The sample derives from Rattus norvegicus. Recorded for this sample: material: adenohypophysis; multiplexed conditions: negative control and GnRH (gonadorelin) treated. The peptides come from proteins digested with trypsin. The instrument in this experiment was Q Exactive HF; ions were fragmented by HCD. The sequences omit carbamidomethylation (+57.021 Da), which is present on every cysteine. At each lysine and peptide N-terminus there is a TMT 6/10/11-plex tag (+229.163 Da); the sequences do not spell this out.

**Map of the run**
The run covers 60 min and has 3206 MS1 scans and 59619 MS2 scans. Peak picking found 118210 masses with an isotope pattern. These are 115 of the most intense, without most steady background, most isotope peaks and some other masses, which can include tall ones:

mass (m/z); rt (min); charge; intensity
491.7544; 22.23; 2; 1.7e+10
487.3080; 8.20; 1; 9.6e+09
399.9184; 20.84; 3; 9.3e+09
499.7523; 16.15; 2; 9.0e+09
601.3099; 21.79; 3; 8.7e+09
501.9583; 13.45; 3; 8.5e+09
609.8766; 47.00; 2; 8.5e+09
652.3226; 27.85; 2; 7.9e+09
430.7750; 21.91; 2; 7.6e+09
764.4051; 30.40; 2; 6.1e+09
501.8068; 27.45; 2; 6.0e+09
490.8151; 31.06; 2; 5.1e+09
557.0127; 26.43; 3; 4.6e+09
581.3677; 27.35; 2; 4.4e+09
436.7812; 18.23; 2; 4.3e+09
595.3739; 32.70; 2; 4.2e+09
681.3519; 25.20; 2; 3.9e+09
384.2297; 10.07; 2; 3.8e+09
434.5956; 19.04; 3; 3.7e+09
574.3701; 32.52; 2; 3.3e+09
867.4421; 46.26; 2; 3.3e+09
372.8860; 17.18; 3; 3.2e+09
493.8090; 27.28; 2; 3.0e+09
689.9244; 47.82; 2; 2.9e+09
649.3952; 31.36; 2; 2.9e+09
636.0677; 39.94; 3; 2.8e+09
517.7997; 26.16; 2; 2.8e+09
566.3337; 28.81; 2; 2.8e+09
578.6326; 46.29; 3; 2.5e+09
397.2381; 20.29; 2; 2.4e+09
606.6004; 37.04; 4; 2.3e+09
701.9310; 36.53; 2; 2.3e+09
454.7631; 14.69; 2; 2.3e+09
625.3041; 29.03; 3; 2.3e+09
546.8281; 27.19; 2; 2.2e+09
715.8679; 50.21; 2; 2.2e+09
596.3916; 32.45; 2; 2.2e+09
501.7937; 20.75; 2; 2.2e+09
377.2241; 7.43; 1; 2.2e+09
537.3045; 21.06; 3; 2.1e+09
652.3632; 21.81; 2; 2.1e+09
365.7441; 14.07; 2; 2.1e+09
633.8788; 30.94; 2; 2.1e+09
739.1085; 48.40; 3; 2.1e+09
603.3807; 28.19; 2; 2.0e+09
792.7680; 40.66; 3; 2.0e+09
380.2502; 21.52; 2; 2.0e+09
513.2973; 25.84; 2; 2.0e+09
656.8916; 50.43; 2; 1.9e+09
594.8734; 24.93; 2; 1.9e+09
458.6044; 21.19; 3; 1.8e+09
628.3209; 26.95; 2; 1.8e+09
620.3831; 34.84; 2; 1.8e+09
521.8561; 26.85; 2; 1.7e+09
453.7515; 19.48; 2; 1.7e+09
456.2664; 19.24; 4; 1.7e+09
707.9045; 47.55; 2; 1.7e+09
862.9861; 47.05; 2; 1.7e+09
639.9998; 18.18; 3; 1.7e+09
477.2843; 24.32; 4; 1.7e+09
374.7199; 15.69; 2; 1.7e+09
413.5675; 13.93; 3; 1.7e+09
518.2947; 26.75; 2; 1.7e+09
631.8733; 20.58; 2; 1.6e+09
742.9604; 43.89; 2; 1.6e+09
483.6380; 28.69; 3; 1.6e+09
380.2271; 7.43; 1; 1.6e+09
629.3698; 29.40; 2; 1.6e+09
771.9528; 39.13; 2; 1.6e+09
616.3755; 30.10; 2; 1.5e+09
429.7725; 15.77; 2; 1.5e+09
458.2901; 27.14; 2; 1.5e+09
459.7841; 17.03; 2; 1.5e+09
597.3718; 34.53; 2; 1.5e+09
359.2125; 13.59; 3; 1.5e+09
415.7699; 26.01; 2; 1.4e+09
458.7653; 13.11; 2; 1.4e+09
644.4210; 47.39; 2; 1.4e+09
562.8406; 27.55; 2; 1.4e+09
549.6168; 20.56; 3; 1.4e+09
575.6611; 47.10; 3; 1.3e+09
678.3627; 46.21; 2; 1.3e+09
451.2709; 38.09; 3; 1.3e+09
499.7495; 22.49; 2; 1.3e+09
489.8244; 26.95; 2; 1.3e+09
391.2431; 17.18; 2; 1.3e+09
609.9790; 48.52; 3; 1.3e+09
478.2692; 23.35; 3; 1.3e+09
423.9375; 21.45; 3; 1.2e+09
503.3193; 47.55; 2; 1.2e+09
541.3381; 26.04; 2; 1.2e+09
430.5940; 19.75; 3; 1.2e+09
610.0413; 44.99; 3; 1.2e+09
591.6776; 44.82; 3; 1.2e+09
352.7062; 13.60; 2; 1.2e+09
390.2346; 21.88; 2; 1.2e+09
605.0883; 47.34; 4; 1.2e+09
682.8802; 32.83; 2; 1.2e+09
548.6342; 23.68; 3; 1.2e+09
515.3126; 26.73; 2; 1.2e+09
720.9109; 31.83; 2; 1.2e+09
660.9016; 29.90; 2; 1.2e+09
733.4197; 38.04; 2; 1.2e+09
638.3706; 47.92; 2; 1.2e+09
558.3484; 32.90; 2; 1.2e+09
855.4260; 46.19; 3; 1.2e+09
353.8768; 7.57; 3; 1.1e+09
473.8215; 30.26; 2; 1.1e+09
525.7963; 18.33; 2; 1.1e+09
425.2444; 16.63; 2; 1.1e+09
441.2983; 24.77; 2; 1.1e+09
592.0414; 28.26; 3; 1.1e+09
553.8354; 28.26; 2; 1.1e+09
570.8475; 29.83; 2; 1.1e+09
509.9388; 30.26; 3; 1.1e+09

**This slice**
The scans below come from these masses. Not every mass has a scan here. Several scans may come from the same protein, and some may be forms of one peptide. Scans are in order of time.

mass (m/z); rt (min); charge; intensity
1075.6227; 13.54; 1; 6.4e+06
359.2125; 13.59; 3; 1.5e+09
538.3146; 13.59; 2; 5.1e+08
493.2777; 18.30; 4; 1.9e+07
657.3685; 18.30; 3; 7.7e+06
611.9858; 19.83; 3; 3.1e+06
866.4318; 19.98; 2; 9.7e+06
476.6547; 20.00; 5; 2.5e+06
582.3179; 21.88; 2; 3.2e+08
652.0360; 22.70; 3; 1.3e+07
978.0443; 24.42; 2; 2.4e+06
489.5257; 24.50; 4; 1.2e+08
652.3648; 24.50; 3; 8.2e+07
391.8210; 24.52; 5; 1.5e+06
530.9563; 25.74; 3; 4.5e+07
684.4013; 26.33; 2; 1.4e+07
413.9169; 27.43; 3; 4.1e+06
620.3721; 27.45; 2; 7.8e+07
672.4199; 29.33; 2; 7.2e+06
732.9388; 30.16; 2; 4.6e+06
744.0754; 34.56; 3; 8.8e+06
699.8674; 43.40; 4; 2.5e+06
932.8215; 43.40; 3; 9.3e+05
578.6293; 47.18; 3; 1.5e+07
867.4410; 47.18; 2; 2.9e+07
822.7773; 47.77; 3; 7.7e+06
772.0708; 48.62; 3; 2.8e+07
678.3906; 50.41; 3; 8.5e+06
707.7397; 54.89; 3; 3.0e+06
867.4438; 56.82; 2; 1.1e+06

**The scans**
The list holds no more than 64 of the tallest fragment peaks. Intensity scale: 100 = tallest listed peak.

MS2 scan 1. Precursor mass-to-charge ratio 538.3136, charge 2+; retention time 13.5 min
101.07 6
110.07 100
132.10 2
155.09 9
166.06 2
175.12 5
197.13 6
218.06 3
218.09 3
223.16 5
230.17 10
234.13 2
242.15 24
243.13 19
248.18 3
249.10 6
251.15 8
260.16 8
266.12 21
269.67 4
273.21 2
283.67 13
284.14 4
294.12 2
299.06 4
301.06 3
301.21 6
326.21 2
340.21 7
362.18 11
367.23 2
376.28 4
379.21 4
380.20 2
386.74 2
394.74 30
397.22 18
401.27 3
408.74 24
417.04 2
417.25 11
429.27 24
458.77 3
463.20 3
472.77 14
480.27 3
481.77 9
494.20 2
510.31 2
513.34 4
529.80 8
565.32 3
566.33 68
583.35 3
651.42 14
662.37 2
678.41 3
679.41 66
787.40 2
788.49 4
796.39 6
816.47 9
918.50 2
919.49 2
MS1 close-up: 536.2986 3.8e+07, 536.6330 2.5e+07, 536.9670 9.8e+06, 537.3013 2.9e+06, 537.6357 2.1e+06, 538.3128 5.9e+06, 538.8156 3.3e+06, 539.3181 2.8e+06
Rank 1: AQHLHQL [almost certain, 99%]
Explained peaks: {"110.07": "H immonium", "566.33": "b3", "679.41": "b4", "429.27": "b2", "242.15": "y2-H2O", "408.74": "b5++", "266.12": "internal QH", "243.13": "y2-NH3", "397.22": "y3", "472.77": "b6++", "651.42": "a4", "230.17": "tag ion", "816.47": "b5", "529.80": "precursor-NH3++", "260.16": "y2", "251.15": "internal HL", "340.21": "b4++", "301.21": "b1", "101.07": "Q immonium", "223.16": "internal HL-CO", "379.21": "y3-H2O", "401.27": "a2", "132.10": "y1", "273.21": "a1"}

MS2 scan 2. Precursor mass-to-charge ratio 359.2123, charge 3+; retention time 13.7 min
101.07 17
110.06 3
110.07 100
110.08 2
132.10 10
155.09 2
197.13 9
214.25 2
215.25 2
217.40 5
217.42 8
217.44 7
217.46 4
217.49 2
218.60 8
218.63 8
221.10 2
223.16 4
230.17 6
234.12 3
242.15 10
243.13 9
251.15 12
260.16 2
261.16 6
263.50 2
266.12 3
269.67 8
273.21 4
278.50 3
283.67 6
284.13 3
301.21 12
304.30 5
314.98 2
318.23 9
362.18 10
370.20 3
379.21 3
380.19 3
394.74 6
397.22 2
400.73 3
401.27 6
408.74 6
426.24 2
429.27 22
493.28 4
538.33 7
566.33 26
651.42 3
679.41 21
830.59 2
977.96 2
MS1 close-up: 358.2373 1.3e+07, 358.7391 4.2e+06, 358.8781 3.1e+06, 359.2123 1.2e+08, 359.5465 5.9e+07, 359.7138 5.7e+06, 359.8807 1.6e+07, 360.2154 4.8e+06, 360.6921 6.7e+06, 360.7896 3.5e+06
Same neutral mass as scan 1, in a different charge state and at about the same time. Shared peaks include that scan's b1, b2, b3, b4, b5++, y1, y2 and y3.
Rank 1: AQHLHQL [almost certain, 99%]
Explained peaks: {"110.07": "H immonium", "566.33": "b3", "429.27": "b2", "679.41": "b4", "101.07": "Q immonium", "251.15": "internal HL", "301.21": "b1", "132.10": "y1", "242.15": "y2-H2O", "243.13": "y2-NH3", "538.33": "a3", "230.17": "tag ion", "401.27": "a2", "283.67": "b3++", "408.74": "b5++", "493.28": "y4-NH3", "273.21": "a1", "223.16": "internal HL-CO", "266.12": "internal QH", "651.42": "a4", "380.19": "y3-NH3", "379.21": "y3-H2O", "260.16": "y2", "397.22": "y3"}

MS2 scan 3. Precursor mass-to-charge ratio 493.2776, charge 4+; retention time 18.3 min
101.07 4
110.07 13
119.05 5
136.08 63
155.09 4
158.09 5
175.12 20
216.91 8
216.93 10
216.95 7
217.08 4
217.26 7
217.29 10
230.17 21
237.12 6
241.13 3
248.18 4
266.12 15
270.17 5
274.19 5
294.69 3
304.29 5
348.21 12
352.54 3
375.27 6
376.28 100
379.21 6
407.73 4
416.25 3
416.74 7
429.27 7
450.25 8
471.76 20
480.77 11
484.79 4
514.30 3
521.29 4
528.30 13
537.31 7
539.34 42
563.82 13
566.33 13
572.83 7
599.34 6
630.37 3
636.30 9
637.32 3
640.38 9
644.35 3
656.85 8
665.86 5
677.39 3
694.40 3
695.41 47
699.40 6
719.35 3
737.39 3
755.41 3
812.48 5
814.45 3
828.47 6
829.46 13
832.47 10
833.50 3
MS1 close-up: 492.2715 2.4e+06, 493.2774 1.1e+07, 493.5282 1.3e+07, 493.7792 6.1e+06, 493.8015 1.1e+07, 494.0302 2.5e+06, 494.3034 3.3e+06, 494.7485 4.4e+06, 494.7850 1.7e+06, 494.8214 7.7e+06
Rank 1: AQH(ox)LHQLAADTYK [less likely, 25%]
Explained peaks: {"376.28": "y1", "136.08": "Y immonium", "695.41": "b4", "539.34": "y2", "230.17": "tag ion", "471.76": "b6-H2O++", "266.12": "internal HQ", "110.07": "H immonium", "528.30": "b7-H2O++", "563.82": "b8-H2O++", "348.21": "b4++", "480.77": "b6++", "832.47": "b5", "640.38": "y3", "656.85": "b10-H2O++", "450.25": "internal HQLA", "572.83": "b8++", "429.27": "b2", "537.31": "b7++", "416.74": "b5++", "379.21": "internal LHQ", "599.34": "b9-H2O++", "665.86": "b10++", "270.17": "y2++", "101.07": "Q immonium", "217.08": "internal DT", "407.73": "b5-H2O++", "755.41": "y4", "814.45": "b5-H2O", "677.39": "b4-H2O"}

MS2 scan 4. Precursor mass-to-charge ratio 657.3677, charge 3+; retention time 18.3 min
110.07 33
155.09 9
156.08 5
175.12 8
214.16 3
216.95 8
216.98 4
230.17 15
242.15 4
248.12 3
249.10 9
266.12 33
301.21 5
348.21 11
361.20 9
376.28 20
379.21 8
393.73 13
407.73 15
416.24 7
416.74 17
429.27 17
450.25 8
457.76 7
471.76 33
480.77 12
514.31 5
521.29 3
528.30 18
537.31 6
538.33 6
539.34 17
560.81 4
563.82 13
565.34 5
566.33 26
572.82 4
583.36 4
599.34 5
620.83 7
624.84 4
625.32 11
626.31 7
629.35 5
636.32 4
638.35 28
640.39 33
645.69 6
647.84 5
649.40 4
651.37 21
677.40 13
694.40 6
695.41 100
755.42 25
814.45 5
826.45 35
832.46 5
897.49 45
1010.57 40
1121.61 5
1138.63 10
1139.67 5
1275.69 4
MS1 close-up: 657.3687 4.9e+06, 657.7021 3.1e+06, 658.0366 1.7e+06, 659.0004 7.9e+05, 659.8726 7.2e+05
Rank 1: not identified

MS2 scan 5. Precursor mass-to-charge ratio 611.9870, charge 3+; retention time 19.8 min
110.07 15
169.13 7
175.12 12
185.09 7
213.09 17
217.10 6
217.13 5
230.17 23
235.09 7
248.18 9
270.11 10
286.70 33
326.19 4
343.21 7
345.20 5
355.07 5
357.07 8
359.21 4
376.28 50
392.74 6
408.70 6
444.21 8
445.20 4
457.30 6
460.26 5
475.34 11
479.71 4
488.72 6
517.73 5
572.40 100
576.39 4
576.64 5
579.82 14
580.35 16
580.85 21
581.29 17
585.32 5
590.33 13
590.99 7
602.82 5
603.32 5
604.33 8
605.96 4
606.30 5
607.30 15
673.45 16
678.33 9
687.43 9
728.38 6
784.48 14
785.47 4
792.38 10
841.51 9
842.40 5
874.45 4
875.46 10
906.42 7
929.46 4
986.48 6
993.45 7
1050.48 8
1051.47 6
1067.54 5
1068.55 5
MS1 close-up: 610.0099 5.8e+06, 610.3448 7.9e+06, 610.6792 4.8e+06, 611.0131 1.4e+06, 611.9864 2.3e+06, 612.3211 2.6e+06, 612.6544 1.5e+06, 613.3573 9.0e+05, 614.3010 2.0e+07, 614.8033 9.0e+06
Rank 1: ETM(ox)ANNSGPDPVK [almost certain, 99%]
Explained peaks: {"572.40": "y3", "376.28": "y1", "286.70": "y3++", "230.17": "tag ion", "213.09": "internal PD", "607.30": "b3", "784.48": "y5", "475.34": "y2", "270.11": "internal GPD", "792.38": "b5", "841.51": "y6", "678.33": "b4", "687.43": "y4", "1050.48": "b8", "906.42": "b6", "185.09": "internal PD-CO", "993.45": "b7", "392.74": "y5++", "986.48": "b8-CH4SO", "728.38": "b5-CH4SO", "606.30": "precursor-NH3+++", "460.26": "b2", "359.21": "b1", "929.46": "b7-CH4SO"}

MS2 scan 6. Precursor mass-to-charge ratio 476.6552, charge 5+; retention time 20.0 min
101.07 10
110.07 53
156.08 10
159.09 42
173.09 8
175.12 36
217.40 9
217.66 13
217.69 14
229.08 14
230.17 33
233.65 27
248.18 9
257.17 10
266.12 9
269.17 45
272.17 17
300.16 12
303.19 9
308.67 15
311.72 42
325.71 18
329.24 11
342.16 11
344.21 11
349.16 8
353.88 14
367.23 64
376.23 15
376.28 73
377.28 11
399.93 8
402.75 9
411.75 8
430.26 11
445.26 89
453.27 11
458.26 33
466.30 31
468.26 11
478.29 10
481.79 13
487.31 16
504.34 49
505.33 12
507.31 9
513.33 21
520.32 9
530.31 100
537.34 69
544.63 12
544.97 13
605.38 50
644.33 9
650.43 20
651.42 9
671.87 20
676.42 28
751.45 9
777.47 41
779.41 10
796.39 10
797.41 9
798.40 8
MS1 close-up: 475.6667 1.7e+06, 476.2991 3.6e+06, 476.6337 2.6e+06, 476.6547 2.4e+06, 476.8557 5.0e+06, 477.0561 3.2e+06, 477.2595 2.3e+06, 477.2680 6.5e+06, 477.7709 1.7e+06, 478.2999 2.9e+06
Rank 1: NNWQGAHPADPGNRPHLIR [highly likely, 90%]
Explained peaks: {"530.31": "y9++", "110.07": "H immonium", "159.09": "W immonium", "175.12": "y1", "230.17": "tag ion", "458.26": "b2", "671.87": "y12++", "353.88": "y9+++", "481.79": "y8++", "344.21": "b1", "430.26": "a2", "453.27": "y7++", "101.07": "Q immonium", "266.12": "internal GAH", "644.33": "b3"}

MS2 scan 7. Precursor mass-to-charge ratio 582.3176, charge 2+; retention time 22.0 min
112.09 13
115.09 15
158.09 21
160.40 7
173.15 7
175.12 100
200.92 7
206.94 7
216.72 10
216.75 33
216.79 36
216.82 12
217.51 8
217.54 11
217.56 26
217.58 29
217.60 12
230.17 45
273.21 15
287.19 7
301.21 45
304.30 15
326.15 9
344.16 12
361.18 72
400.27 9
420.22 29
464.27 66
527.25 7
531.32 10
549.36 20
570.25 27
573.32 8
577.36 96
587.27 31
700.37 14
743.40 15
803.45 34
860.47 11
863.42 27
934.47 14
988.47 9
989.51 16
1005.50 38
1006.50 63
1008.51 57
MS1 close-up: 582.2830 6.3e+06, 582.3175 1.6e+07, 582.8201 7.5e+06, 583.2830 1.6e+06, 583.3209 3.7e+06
Rank 1: AYIPEGQ(deam)R [almost certain, 99%]
Explained peaks: {"175.12": "y1", "577.36": "b3", "361.18": "y3", "464.27": "b2", "301.21": "b1", "230.17": "tag ion", "803.45": "b5", "570.25": "y5-NH3", "863.42": "y7", "158.09": "y1-NH3", "549.36": "a3", "989.51": "b7", "273.21": "a1", "700.37": "y6", "112.09": "R-NH3 immonium", "344.16": "y3-NH3", "860.47": "b6", "573.32": "precursor-H2O++"}

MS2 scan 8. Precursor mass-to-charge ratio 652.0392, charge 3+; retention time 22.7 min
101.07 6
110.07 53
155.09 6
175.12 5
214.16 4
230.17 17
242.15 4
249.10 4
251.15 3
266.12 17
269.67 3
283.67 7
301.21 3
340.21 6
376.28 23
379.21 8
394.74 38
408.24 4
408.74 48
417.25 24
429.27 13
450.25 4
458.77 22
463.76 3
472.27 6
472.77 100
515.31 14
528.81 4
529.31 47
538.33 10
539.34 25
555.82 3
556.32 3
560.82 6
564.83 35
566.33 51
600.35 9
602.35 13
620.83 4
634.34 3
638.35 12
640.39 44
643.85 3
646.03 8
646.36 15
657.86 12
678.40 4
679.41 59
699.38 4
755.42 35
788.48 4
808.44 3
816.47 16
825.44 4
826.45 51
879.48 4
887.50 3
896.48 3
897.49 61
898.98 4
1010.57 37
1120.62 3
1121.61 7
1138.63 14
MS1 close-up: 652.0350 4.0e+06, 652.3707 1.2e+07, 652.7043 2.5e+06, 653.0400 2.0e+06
Relative to scan 2, this peptide measures about 878.48 Da heavier. The peaks in common include that scan's b1, b2, b3, b3++, b4 and b5++. Shifted by that mass: scan 2's y1 to 1010.57 (y7 here), y2 to 1138.63 (y8 here).
Rank 1: AQHLHQLAADTYK [almost certain, 99%]
Explained peaks: {"472.77": "b6++", "897.49": "y6", "679.41": "b4", "110.07": "H immonium", "826.45": "y5", "566.33": "b3", "408.74": "b5++", "529.31": "b7++", "640.39": "y3", "1010.57": "y7", "755.42": "y4", "564.83": "b8++", "539.34": "y2", "376.28": "y1", "266.12": "internal QH", "230.17": "tag ion", "816.47": "b5", "646.36": "precursor-NH3+++", "1138.63": "y8", "429.27": "b2", "657.86": "b10++", "638.35": "y9++", "538.33": "a3", "600.35": "b9++", "379.21": "internal QHL", "646.03": "precursor-H2O+++", "283.67": "b3++", "1121.61": "y8-NH3", "560.82": "y8-H2O++", "340.21": "b4++", "101.07": "Q immonium", "699.38": "b11-H2O++", "788.48": "a5", "214.16": "internal QL-CO", "242.15": "internal QL", "879.48": "y6-H2O", "450.25": "internal HQLA", "301.21": "b1", "463.76": "b6-H2O++", "251.15": "internal HL", "1120.62": "y8-H2O", "556.32": "b8-NH3++", "808.44": "y5-H2O", "555.82": "b8-H2O++"}

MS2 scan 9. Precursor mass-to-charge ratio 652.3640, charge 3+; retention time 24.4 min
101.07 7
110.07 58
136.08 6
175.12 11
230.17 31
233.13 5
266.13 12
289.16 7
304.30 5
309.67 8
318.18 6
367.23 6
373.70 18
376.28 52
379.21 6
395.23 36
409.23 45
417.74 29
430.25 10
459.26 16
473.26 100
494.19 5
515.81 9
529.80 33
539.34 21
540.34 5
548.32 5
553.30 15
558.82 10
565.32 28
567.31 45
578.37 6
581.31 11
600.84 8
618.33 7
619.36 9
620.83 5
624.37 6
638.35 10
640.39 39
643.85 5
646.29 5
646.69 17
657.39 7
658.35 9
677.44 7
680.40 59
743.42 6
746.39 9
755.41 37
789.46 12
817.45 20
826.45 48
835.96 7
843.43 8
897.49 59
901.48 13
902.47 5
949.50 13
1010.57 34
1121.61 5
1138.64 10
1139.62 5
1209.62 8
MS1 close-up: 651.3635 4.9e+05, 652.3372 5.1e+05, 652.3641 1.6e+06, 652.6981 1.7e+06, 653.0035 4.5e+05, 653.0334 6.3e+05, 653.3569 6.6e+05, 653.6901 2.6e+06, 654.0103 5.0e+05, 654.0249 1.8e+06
Relative to scan 8, this peptide measures about 0.97 Da heavier. Shared peaks include scan 8's y2, y3, y4, y5, y6, y7, y8 and y9++. Shifted by that mass, divided by the ion's charge: that scan's b2 to 430.25, b3 to 567.31, b4 to 680.40, b5 to 817.45, b5++ to 409.23.
Rank 1: AQ(deam)HLHQLAADTYK [almost certain, 98%]
Explained peaks: {"473.26": "b6++", "897.49": "y6", "680.40": "b4", "110.07": "H immonium", "376.28": "y1", "826.45": "y5", "409.23": "b5++", "567.31": "b3", "640.39": "y3", "755.41": "y4", "1010.57": "y7", "529.80": "b7++", "230.17": "tag ion", "565.32": "b8++", "539.34": "y2", "817.45": "b5", "646.69": "precursor-NH3+++", "266.13": "internal HQ", "789.46": "a5", "638.35": "y9++", "1138.64": "y8", "430.25": "b2", "600.84": "b9++", "101.07": "Q immonium", "136.08": "Y immonium", "379.21": "internal LHQ", "1121.61": "y8-NH3"}

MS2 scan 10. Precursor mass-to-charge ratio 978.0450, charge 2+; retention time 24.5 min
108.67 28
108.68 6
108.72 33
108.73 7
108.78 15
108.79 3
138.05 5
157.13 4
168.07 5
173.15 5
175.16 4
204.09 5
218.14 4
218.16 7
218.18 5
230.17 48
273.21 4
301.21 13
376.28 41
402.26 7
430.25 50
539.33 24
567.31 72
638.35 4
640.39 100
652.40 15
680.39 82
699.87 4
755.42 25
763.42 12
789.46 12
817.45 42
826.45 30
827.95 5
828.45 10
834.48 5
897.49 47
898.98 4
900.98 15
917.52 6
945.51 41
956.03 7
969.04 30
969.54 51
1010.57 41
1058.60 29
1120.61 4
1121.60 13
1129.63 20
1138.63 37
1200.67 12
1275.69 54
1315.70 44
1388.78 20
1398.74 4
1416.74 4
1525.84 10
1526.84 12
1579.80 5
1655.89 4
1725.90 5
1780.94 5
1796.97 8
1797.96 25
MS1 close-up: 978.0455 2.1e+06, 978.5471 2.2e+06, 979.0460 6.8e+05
Same neutral mass as scan 9, at another charge and at about the same time. The peaks in common include scan 9's y1, y3, y4, y5, y6, y7, y8 and y9++.
Rank 1: AQ(deam)HLHQLAADTYK [almost certain, 99%]
Explained peaks: {"640.39": "y3", "680.39": "b4", "567.31": "b3", "1275.69": "y9", "969.54": "precursor-NH3++", "430.25": "b2", "230.17": "tag ion", "897.49": "y6", "1315.70": "b10", "817.45": "b5", "376.28": "y1", "1010.57": "y7", "945.51": "b6", "1138.63": "y8", "826.45": "y5", "969.04": "precursor-H2O++", "1058.60": "b7", "755.42": "y4", "1388.78": "y10", "1129.63": "b8", "652.40": "a4", "1121.60": "y8-NH3", "301.21": "b1", "1200.67": "b9", "1526.84": "y11 isotope", "789.46": "a5", "763.42": "y11++", "1525.84": "y11", "402.26": "a2", "917.52": "a6", "1579.80": "b12", "827.95": "y12++", "1120.61": "y8-H2O", "699.87": "b11-H2O++", "638.35": "y9++", "273.21": "a1", "1398.74": "b11-H2O", "1416.74": "b11"}

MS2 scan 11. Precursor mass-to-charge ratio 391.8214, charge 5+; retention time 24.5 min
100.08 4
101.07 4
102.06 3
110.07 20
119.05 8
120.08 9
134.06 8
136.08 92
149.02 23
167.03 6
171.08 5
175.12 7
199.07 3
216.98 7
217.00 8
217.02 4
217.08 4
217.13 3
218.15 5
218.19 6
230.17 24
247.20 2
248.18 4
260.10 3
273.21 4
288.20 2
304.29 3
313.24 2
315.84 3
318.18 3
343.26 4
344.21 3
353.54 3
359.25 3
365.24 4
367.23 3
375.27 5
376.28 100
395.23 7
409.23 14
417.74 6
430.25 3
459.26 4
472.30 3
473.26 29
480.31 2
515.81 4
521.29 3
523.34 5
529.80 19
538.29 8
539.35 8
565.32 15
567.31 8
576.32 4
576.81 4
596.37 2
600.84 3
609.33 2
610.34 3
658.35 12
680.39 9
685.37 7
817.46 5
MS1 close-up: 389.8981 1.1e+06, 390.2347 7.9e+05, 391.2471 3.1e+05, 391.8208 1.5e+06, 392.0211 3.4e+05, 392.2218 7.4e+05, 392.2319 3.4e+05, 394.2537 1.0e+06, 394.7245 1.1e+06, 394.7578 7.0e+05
Same neutral mass as scan 9, at another charge and at about the same time. The peaks in common include that scan's b5, b5++, b6++, b7++, b8++, b9++, y1 and y2.
Rank 1: AQ(deam)HLHQLAADTYK [almost certain, 98%]
Explained peaks: {"376.28": "y1", "136.08": "Y immonium", "473.26": "b6++", "230.17": "tag ion", "110.07": "H immonium", "529.80": "b7++", "565.32": "b8++", "409.23": "b5++", "658.35": "b10++", "680.39": "b4", "539.35": "y2", "567.31": "b3", "817.46": "b5", "217.08": "internal DT", "273.21": "a1", "101.07": "Q immonium", "600.84": "b9++", "199.07": "internal DT-H2O", "359.25": "y1-NH3", "430.25": "b2", "521.29": "b7-NH3++", "353.54": "b7+++", "315.84": "b6+++"}

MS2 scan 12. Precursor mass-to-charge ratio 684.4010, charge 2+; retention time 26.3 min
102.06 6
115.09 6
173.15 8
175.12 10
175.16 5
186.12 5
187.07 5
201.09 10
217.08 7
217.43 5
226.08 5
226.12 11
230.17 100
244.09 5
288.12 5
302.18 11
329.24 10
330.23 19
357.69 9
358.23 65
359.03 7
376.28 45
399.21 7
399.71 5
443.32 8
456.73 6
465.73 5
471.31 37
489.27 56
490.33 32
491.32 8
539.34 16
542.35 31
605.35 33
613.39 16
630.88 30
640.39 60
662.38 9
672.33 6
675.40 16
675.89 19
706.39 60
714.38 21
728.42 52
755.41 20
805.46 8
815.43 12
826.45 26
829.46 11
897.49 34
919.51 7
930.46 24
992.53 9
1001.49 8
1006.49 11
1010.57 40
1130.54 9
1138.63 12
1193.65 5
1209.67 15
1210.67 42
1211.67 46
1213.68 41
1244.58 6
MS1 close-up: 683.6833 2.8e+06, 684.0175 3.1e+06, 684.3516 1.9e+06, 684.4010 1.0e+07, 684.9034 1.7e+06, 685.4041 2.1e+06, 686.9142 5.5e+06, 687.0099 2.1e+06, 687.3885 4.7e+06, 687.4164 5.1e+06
Against scan 8, this peptide measures about 586.31 Da lighter. The peaks in common include that scan's y1, y2, y3, y4, y5, y6 and y7.
Rank 1: QLAADTYK [almost certain, 99%]
Explained peaks: {"230.17": "tag ion", "358.23": "b1", "640.39": "y3", "728.42": "b5", "376.28": "y1", "1010.57": "y7", "471.31": "b2", "897.49": "y6", "542.35": "b3", "826.45": "y5", "755.41": "y4", "675.89": "precursor-NH3++", "330.23": "a1", "613.39": "b4", "675.40": "precursor-H2O++", "539.34": "y2", "829.46": "b6", "992.53": "b7", "443.32": "a2", "217.08": "internal DT", "288.12": "internal ADT", "187.07": "internal AD"}

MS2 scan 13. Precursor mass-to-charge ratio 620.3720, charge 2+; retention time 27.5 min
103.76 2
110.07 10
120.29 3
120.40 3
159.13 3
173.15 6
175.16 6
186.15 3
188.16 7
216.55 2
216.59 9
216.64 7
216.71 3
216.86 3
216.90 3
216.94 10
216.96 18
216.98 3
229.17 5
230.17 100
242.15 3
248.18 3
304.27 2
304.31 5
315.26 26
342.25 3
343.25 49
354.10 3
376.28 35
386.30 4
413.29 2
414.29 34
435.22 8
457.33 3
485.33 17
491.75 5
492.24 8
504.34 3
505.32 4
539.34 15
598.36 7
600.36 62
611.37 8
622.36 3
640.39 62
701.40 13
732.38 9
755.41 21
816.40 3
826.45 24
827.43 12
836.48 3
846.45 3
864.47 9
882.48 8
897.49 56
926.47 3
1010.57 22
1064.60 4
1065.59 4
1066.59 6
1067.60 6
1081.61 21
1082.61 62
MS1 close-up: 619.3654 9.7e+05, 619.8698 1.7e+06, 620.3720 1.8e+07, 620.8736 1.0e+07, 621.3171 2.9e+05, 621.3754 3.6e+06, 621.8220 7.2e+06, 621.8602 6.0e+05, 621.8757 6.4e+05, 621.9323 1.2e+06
Relative to scan 12, the neutral mass is about 128.06 Da lighter. Shared peaks include scan 12's y1, y2, y3, y4, y5 and y6. Shifted by that mass: scan 12's b2 to 343.25 (b1 here), b3 to 414.29 (b2 here), b4 to 485.33 (b3 here), b5 to 600.36 (b4 here), b6 to 701.40 (b5 here).
Rank 1: LAADTYK [almost certain, 99%]
Explained peaks: {"230.17": "tag ion", "600.36": "b4", "640.39": "y3", "897.49": "y6", "343.25": "b1", "376.28": "y1", "414.29": "b2", "315.26": "a1", "826.45": "y5", "755.41": "y4", "485.33": "b3", "539.34": "y2", "701.40": "b5", "864.47": "b6", "611.37": "precursor-H2O++", "386.30": "a2", "457.33": "a3", "836.48": "a6", "846.45": "b6-H2O"}

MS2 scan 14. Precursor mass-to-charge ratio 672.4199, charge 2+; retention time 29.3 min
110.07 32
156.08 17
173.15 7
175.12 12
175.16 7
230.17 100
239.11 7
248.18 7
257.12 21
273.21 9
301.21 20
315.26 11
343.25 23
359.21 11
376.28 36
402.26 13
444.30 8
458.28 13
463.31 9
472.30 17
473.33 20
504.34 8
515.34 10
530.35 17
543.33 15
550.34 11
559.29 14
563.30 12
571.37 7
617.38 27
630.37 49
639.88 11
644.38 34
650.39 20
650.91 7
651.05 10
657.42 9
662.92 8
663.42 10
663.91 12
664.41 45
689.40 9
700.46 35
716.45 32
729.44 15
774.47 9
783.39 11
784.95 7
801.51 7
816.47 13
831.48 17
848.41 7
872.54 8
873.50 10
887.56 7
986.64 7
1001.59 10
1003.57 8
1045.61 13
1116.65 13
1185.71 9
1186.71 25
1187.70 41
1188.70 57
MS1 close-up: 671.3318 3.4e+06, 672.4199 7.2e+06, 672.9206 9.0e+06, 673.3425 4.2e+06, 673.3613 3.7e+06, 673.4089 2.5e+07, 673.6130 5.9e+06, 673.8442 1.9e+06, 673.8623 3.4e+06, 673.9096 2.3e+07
Rank 1: LEATPVQK [almost certain, 99%]
Explained peaks: {"230.17": "tag ion", "376.28": "y1", "700.46": "y4", "644.38": "b4", "343.25": "b1", "472.30": "b2", "543.33": "b3", "663.91": "precursor-NH3++", "315.26": "a1", "515.34": "a3", "663.42": "precursor-H2O++", "1001.59": "y7", "872.54": "y6", "444.30": "a2", "504.34": "y2", "801.51": "y5"}
Another precursor seems to contribute: ATIDVSGPK (2+, m/z 673.41): b2 402.26, y2 473.33, y3 530.35, y4 617.38, b4 630.37, y5 716.45, b5 729.44, b6 816.47, y6 831.48, y8 1045.61

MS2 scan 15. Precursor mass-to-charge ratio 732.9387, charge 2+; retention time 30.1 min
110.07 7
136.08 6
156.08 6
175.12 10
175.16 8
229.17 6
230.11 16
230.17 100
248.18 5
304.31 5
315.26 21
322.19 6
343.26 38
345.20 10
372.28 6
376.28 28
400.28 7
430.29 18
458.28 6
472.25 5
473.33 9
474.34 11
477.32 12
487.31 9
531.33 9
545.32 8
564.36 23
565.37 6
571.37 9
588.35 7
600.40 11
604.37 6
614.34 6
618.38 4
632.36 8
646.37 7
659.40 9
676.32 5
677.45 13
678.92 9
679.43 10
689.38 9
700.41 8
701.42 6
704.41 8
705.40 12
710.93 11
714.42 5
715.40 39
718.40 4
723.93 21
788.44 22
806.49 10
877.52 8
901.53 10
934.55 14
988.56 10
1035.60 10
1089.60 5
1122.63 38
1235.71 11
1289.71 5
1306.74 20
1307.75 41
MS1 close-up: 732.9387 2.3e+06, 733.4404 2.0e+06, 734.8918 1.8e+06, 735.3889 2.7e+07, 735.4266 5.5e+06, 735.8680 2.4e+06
Rank 1: ISTGAELSTK [almost certain, 99%]
Explained peaks: {"230.17": "tag ion", "343.26": "b1", "1122.63": "y9", "376.28": "y1", "564.36": "y3", "788.44": "b6", "315.26": "a1", "723.93": "precursor-H2O++", "430.29": "b2", "230.11": "internal TGA", "934.55": "y7", "677.45": "y4", "477.32": "y2", "806.49": "y5", "901.53": "b7", "988.56": "b8", "1035.60": "y8", "531.33": "b3", "659.40": "b5", "877.52": "y6", "588.35": "b4", "1089.60": "b9"}

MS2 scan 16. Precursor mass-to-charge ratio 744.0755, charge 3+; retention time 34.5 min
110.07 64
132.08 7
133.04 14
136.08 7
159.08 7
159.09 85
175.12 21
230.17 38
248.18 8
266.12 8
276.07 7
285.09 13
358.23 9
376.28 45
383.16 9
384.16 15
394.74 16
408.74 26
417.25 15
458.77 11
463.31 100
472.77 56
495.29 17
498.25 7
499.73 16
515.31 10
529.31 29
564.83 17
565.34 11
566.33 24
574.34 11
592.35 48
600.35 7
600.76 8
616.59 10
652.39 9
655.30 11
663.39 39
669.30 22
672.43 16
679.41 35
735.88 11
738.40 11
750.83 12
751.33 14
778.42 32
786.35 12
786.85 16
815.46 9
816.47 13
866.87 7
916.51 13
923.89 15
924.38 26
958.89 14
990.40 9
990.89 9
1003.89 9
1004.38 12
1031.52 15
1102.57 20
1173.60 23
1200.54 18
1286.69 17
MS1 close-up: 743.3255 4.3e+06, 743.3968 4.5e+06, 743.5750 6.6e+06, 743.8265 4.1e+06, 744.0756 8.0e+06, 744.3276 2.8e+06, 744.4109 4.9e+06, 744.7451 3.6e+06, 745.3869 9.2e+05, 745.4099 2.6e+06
Against scan 8, this peptide measures about 276.11 Da heavier. The peaks in common include scan 8's b3, b4, b5, b5++, b6++, b7++, b8++ and b9++. Shifted by that mass: that scan's y1 to 652.39 (y3 here), y2 to 815.46 (y4 here), y3 to 916.51 (y5 here), y4 to 1031.52 (y6 here), y5 to 1102.57 (y7 here).
Rank 1: AQHLHQLAADTYKEF [almost certain, 98%]
Explained peaks: {"110.07": "H immonium", "472.77": "b6++", "230.17": "tag ion", "679.41": "b4", "529.31": "b7++", "408.74": "b5++", "566.33": "b3", "1173.60": "y8", "1102.57": "y7", "564.83": "b8++", "1286.69": "y9", "1031.52": "y6", "916.51": "y5", "816.47": "b5", "738.40": "precursor-NH3+++", "815.46": "y4", "652.39": "y3", "600.35": "b9++", "136.08": "Y immonium"}

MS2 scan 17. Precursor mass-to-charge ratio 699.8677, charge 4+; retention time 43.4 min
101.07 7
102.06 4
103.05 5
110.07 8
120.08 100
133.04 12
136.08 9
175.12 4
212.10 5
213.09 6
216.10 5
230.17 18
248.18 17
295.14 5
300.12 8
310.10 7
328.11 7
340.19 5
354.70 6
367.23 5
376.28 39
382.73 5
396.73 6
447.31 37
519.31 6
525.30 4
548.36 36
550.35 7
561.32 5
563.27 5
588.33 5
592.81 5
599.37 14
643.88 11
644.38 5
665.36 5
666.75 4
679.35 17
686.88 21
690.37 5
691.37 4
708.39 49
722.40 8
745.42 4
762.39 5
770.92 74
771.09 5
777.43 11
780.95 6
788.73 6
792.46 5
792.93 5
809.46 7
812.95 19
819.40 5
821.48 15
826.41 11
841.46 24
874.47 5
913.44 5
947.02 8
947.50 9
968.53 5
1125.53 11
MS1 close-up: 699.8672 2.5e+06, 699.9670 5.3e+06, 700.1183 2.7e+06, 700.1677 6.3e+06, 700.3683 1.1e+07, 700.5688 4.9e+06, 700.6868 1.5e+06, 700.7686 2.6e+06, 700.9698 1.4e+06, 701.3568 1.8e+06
Rank 1: AAFCFSETIPAPTGKEEAQQR [highly likely, 90%]
Explained peaks: {"120.08": "F immonium", "770.92": "y12++", "686.88": "y10++", "230.17": "tag ion", "679.35": "b4", "133.04": "C(cam) immonium", "1125.53": "b8-H2O", "826.41": "b5", "722.40": "y11++", "101.07": "Q immonium", "519.31": "b3", "913.44": "b6", "175.12": "y1", "102.06": "E immonium"}

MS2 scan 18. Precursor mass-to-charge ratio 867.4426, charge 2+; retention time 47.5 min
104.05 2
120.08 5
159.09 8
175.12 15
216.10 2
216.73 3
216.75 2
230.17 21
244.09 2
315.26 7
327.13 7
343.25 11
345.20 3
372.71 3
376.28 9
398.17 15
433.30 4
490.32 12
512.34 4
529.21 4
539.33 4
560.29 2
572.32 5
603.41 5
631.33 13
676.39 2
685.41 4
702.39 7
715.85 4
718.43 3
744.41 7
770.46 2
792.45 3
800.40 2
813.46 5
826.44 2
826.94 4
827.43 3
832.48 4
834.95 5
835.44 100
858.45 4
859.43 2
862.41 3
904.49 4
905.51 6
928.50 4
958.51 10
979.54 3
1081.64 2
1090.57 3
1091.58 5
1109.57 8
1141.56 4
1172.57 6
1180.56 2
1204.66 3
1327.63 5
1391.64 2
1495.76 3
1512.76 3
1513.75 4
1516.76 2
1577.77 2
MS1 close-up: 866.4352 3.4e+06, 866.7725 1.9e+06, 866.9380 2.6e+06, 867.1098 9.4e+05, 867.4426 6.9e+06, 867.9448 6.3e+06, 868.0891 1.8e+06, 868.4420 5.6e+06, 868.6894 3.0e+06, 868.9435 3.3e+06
Rank 1: IFTNSLM(ox)FGTSDR [highly likely, 90%]
Explained peaks: {"835.44": "precursor-CH4SO++", "230.17": "tag ion", "175.12": "y1", "490.32": "b2", "343.25": "b1", "315.26": "a1", "905.51": "b6", "1327.63": "y12-CH4SO", "120.08": "F immonium", "858.45": "precursor-H2O++", "1495.76": "b12-CH4SO", "792.45": "b5", "1391.64": "y12", "104.05": "M immonium", "1180.56": "y11-CH4SO"}
Another precursor seems to contribute: SGDAAIVDM(ox)VPGKPMCVESFSDYPPLGR (4+, m/z 868.19): y5 539.33, b4 560.29, b5 631.33, y6 702.39, b6 744.41, b8 958.51

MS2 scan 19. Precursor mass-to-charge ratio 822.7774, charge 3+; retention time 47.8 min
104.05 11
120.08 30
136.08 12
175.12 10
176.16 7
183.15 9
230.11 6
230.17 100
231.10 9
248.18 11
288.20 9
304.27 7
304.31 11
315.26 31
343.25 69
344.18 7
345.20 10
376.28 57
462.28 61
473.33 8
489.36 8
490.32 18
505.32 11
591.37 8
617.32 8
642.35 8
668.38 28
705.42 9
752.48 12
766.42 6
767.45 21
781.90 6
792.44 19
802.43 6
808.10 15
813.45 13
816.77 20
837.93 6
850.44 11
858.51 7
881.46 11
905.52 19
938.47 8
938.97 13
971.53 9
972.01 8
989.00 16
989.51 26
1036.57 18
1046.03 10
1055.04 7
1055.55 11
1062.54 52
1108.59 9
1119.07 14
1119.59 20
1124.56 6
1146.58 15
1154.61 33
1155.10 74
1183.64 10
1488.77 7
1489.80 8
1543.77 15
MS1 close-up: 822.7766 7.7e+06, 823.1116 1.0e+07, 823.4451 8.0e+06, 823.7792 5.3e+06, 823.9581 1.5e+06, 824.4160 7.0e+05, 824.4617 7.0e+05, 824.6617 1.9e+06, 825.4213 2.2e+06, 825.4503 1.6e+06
Compared with scan 18, this peptide measures about 732.44 Da heavier. Recurring here: that scan's b1, b2, b5 and b6.
Rank 1: IFTNSLMFGTSDRVYEK [almost certain, 99%]
Explained peaks: {"230.17": "tag ion", "343.25": "b1", "462.28": "y5++", "376.28": "y1", "1062.54": "y16++", "315.26": "a1", "120.08": "F immonium", "668.38": "y3", "767.45": "y4", "816.77": "precursor-H2O+++", "905.52": "b6", "792.44": "b5", "1036.57": "b7", "490.32": "b2", "989.00": "y15++", "1543.77": "b12", "938.97": "y14++ isotope", "136.08": "Y immonium", "850.44": "b13++", "505.32": "y2", "881.46": "y13++", "104.05": "M immonium", "1046.03": "b16++", "1183.64": "b8", "705.42": "b4", "1108.59": "y7-NH3", "591.37": "b3", "642.35": "y9++", "938.47": "y14++", "837.93": "y12++"}

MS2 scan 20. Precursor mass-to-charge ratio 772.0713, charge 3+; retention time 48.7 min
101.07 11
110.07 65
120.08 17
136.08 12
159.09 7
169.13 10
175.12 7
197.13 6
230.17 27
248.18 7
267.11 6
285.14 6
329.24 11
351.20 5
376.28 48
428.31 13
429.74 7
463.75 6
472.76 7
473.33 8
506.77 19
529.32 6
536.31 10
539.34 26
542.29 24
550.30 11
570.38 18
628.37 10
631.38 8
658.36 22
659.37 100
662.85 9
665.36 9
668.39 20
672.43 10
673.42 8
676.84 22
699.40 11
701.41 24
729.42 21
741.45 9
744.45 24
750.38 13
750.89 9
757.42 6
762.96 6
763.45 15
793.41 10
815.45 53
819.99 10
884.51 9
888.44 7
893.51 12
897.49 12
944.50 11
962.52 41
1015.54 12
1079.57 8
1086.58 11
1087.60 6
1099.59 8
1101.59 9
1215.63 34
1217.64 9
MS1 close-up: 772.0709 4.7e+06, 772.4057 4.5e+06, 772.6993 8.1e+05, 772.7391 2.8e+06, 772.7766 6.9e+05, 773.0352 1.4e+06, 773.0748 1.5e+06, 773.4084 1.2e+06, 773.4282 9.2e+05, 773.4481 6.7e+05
Rank 1: VVWDSQAAEHFFEYK [almost certain, 99%]
Explained peaks: {"110.07": "H immonium", "815.45": "y4", "376.28": "y1", "962.52": "y5", "1215.63": "b9", "230.17": "tag ion", "539.34": "y2", "676.84": "b10++", "729.42": "b4", "668.39": "y3", "120.08": "F immonium", "750.38": "b11++", "428.31": "b2", "1015.54": "b7", "136.08": "Y immonium", "1086.58": "b8", "101.07": "Q immonium", "329.24": "b1", "550.30": "y6++", "944.50": "b6", "1099.59": "y6", "472.76": "y5-H2O++", "159.09": "W immonium", "888.44": "b13++", "267.11": "internal EH", "285.14": "internal HF"}

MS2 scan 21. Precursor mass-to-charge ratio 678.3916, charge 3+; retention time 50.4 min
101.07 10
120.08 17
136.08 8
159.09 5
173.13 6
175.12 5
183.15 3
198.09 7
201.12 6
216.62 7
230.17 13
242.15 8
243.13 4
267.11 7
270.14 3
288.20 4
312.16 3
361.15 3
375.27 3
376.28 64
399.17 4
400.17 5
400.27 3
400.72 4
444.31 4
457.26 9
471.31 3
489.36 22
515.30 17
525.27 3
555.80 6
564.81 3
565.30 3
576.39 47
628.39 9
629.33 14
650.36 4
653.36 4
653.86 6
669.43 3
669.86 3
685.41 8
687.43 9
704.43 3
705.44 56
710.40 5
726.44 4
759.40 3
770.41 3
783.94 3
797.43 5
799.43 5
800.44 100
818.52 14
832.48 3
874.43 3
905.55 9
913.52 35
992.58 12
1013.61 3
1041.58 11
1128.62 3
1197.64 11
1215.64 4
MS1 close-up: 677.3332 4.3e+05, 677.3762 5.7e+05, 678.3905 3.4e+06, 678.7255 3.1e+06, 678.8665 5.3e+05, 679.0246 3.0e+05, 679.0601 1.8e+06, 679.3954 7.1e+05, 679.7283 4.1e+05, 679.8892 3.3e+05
Rank 1: GIDLGDIQSSIESIK [almost certain, 99%]
Explained peaks: {"800.44": "b6", "376.28": "y1", "705.44": "y4", "576.39": "y3", "913.52": "b7", "489.36": "y2", "515.30": "b3", "818.52": "y5", "230.17": "tag ion", "992.58": "y7", "1197.64": "b10-H2O", "1041.58": "b8", "101.07": "Q immonium", "905.55": "y6", "687.43": "y4-H2O", "628.39": "b4", "242.15": "internal IQ", "685.41": "b5", "201.12": "internal SI", "173.13": "internal SI-CO", "243.13": "internal IE", "1215.64": "b10", "1128.62": "b9", "400.27": "b2"}

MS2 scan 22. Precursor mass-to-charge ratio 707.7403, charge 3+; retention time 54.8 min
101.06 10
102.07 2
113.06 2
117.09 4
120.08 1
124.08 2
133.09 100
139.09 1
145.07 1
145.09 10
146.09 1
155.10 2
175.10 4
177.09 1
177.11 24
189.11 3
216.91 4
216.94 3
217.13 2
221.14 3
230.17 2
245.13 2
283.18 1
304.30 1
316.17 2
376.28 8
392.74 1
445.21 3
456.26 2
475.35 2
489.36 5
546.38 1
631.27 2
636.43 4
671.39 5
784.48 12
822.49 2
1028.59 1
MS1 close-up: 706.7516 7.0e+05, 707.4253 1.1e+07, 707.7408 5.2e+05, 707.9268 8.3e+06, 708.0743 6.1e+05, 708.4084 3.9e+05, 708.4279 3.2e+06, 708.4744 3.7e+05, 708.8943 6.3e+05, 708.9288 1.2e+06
Rank 1: AAEGLLPFAEADAFLK [highly likely, 90%]
Explained peaks: {"784.48": "b6", "376.28": "y1", "671.39": "b5", "489.36": "y2", "636.43": "y3", "822.49": "y5", "230.17": "tag ion", "1028.59": "b8", "120.08": "F immonium"}

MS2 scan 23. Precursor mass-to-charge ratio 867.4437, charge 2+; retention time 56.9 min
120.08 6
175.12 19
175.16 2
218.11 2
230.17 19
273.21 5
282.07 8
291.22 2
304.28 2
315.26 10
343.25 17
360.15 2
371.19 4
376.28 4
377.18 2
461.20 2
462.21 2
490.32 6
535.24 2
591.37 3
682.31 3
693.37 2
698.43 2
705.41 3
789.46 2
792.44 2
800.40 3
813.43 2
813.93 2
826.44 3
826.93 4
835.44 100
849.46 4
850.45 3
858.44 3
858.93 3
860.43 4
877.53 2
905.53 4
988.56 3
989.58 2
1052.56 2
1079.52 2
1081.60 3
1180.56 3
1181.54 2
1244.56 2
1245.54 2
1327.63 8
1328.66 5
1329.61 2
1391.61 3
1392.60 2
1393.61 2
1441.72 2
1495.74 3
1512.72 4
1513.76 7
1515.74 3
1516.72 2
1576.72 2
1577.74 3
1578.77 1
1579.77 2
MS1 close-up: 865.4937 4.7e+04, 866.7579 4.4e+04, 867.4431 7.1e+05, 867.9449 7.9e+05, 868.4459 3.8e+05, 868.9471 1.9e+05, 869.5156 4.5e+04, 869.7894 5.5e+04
The same precursor as scan 18, but 9 min later. The peaks in common include scan 18's b1, b2, b5, b6, y1 and y12.
Rank 1: IFTNSLM(ox)FGTSDR [almost certain, 99%]
Explained peaks: {"835.44": "precursor-CH4SO++", "230.17": "tag ion", "175.12": "y1", "343.25": "b1", "315.26": "a1", "1327.63": "y12-CH4SO", "120.08": "F immonium", "490.32": "b2", "905.53": "b6", "591.37": "b3", "1180.56": "y11-CH4SO", "858.93": "precursor-NH3++", "858.44": "precursor-H2O++", "705.41": "b4", "682.31": "y6", "1391.61": "y12", "792.44": "b5", "360.15": "y3-NH3", "377.18": "y3", "535.24": "y5", "461.20": "y4-NH3", "1244.56": "y11", "1052.56": "b7"}

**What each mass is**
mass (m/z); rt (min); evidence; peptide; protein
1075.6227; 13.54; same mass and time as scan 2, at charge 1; AQHLHQL; Gh1
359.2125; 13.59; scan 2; AQHLHQL; Gh1
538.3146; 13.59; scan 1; AQHLHQL; Gh1
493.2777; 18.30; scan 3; AQH(ox)LHQLAADTYK (only a guess); Gh1, if the peptide is right
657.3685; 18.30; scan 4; unknown; -
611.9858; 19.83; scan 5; ETM(ox)ANNSGPDPVK; Map7d1
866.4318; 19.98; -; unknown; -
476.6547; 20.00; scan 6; NNWQGAHPADPGNRPHLIR; Mbp
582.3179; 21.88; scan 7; AYIPEGQ(deam)R; Gh1
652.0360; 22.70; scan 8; AQHLHQLAADTYK; Gh1
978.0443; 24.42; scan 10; AQ(deam)HLHQLAADTYK; Gh1
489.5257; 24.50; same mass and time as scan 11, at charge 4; AQ(deam)HLHQLAADTYK; Gh1
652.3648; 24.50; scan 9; AQ(deam)HLHQLAADTYK; Gh1
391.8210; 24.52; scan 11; AQ(deam)HLHQLAADTYK; Gh1
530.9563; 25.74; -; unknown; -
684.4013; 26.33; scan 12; QLAADTYK; Gh1
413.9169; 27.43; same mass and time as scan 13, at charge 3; LAADTYK; Gh1
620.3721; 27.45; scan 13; LAADTYK; Gh1
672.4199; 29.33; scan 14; LEATPVQK; Map7d1
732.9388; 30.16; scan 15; ISTGAELSTK; Map7d1
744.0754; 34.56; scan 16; AQHLHQLAADTYKEF; Gh1
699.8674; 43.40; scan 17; AAFCFSETIPAPTGKEEAQQR; Gh1
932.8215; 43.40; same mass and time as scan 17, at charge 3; AAFCFSETIPAPTGKEEAQQR; Gh1
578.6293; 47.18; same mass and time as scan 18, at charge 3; IFTNSLM(ox)FGTSDR; Gh1
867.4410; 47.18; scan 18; IFTNSLM(ox)FGTSDR; Gh1
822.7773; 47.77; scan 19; IFTNSLMFGTSDRVYEK; Gh1
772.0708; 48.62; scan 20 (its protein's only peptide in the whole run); VVWDSQAAEHFFEYK; Chid1 (rests on one peptide)
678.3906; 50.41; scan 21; GIDLGDIQSSIESIK; Osbpl8
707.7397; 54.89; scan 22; AAEGLLPFAEADAFLK; Map7d1
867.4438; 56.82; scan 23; IFTNSLM(ox)FGTSDR; Gh1

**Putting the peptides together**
- Scans 1, 2, 7, 8, 9, 10, 11, 12, 13, 16, 17, 18, 19 and 23: 9 peptides of Somatotropin (Gh1, P01244). These scans cover residues 43-57, 60-67, 75-95 and 121-137 of its 216 residues. Scan 3 may belong here too.
- Scans 5, 14, 15 and 22: 4 peptides of MAP7 domain-containing protein 1 (Map7d1, A0A8I5ZM56). These scans cover residues 409-416, 453-462, 743-755 and 821-836 of its 849 residues.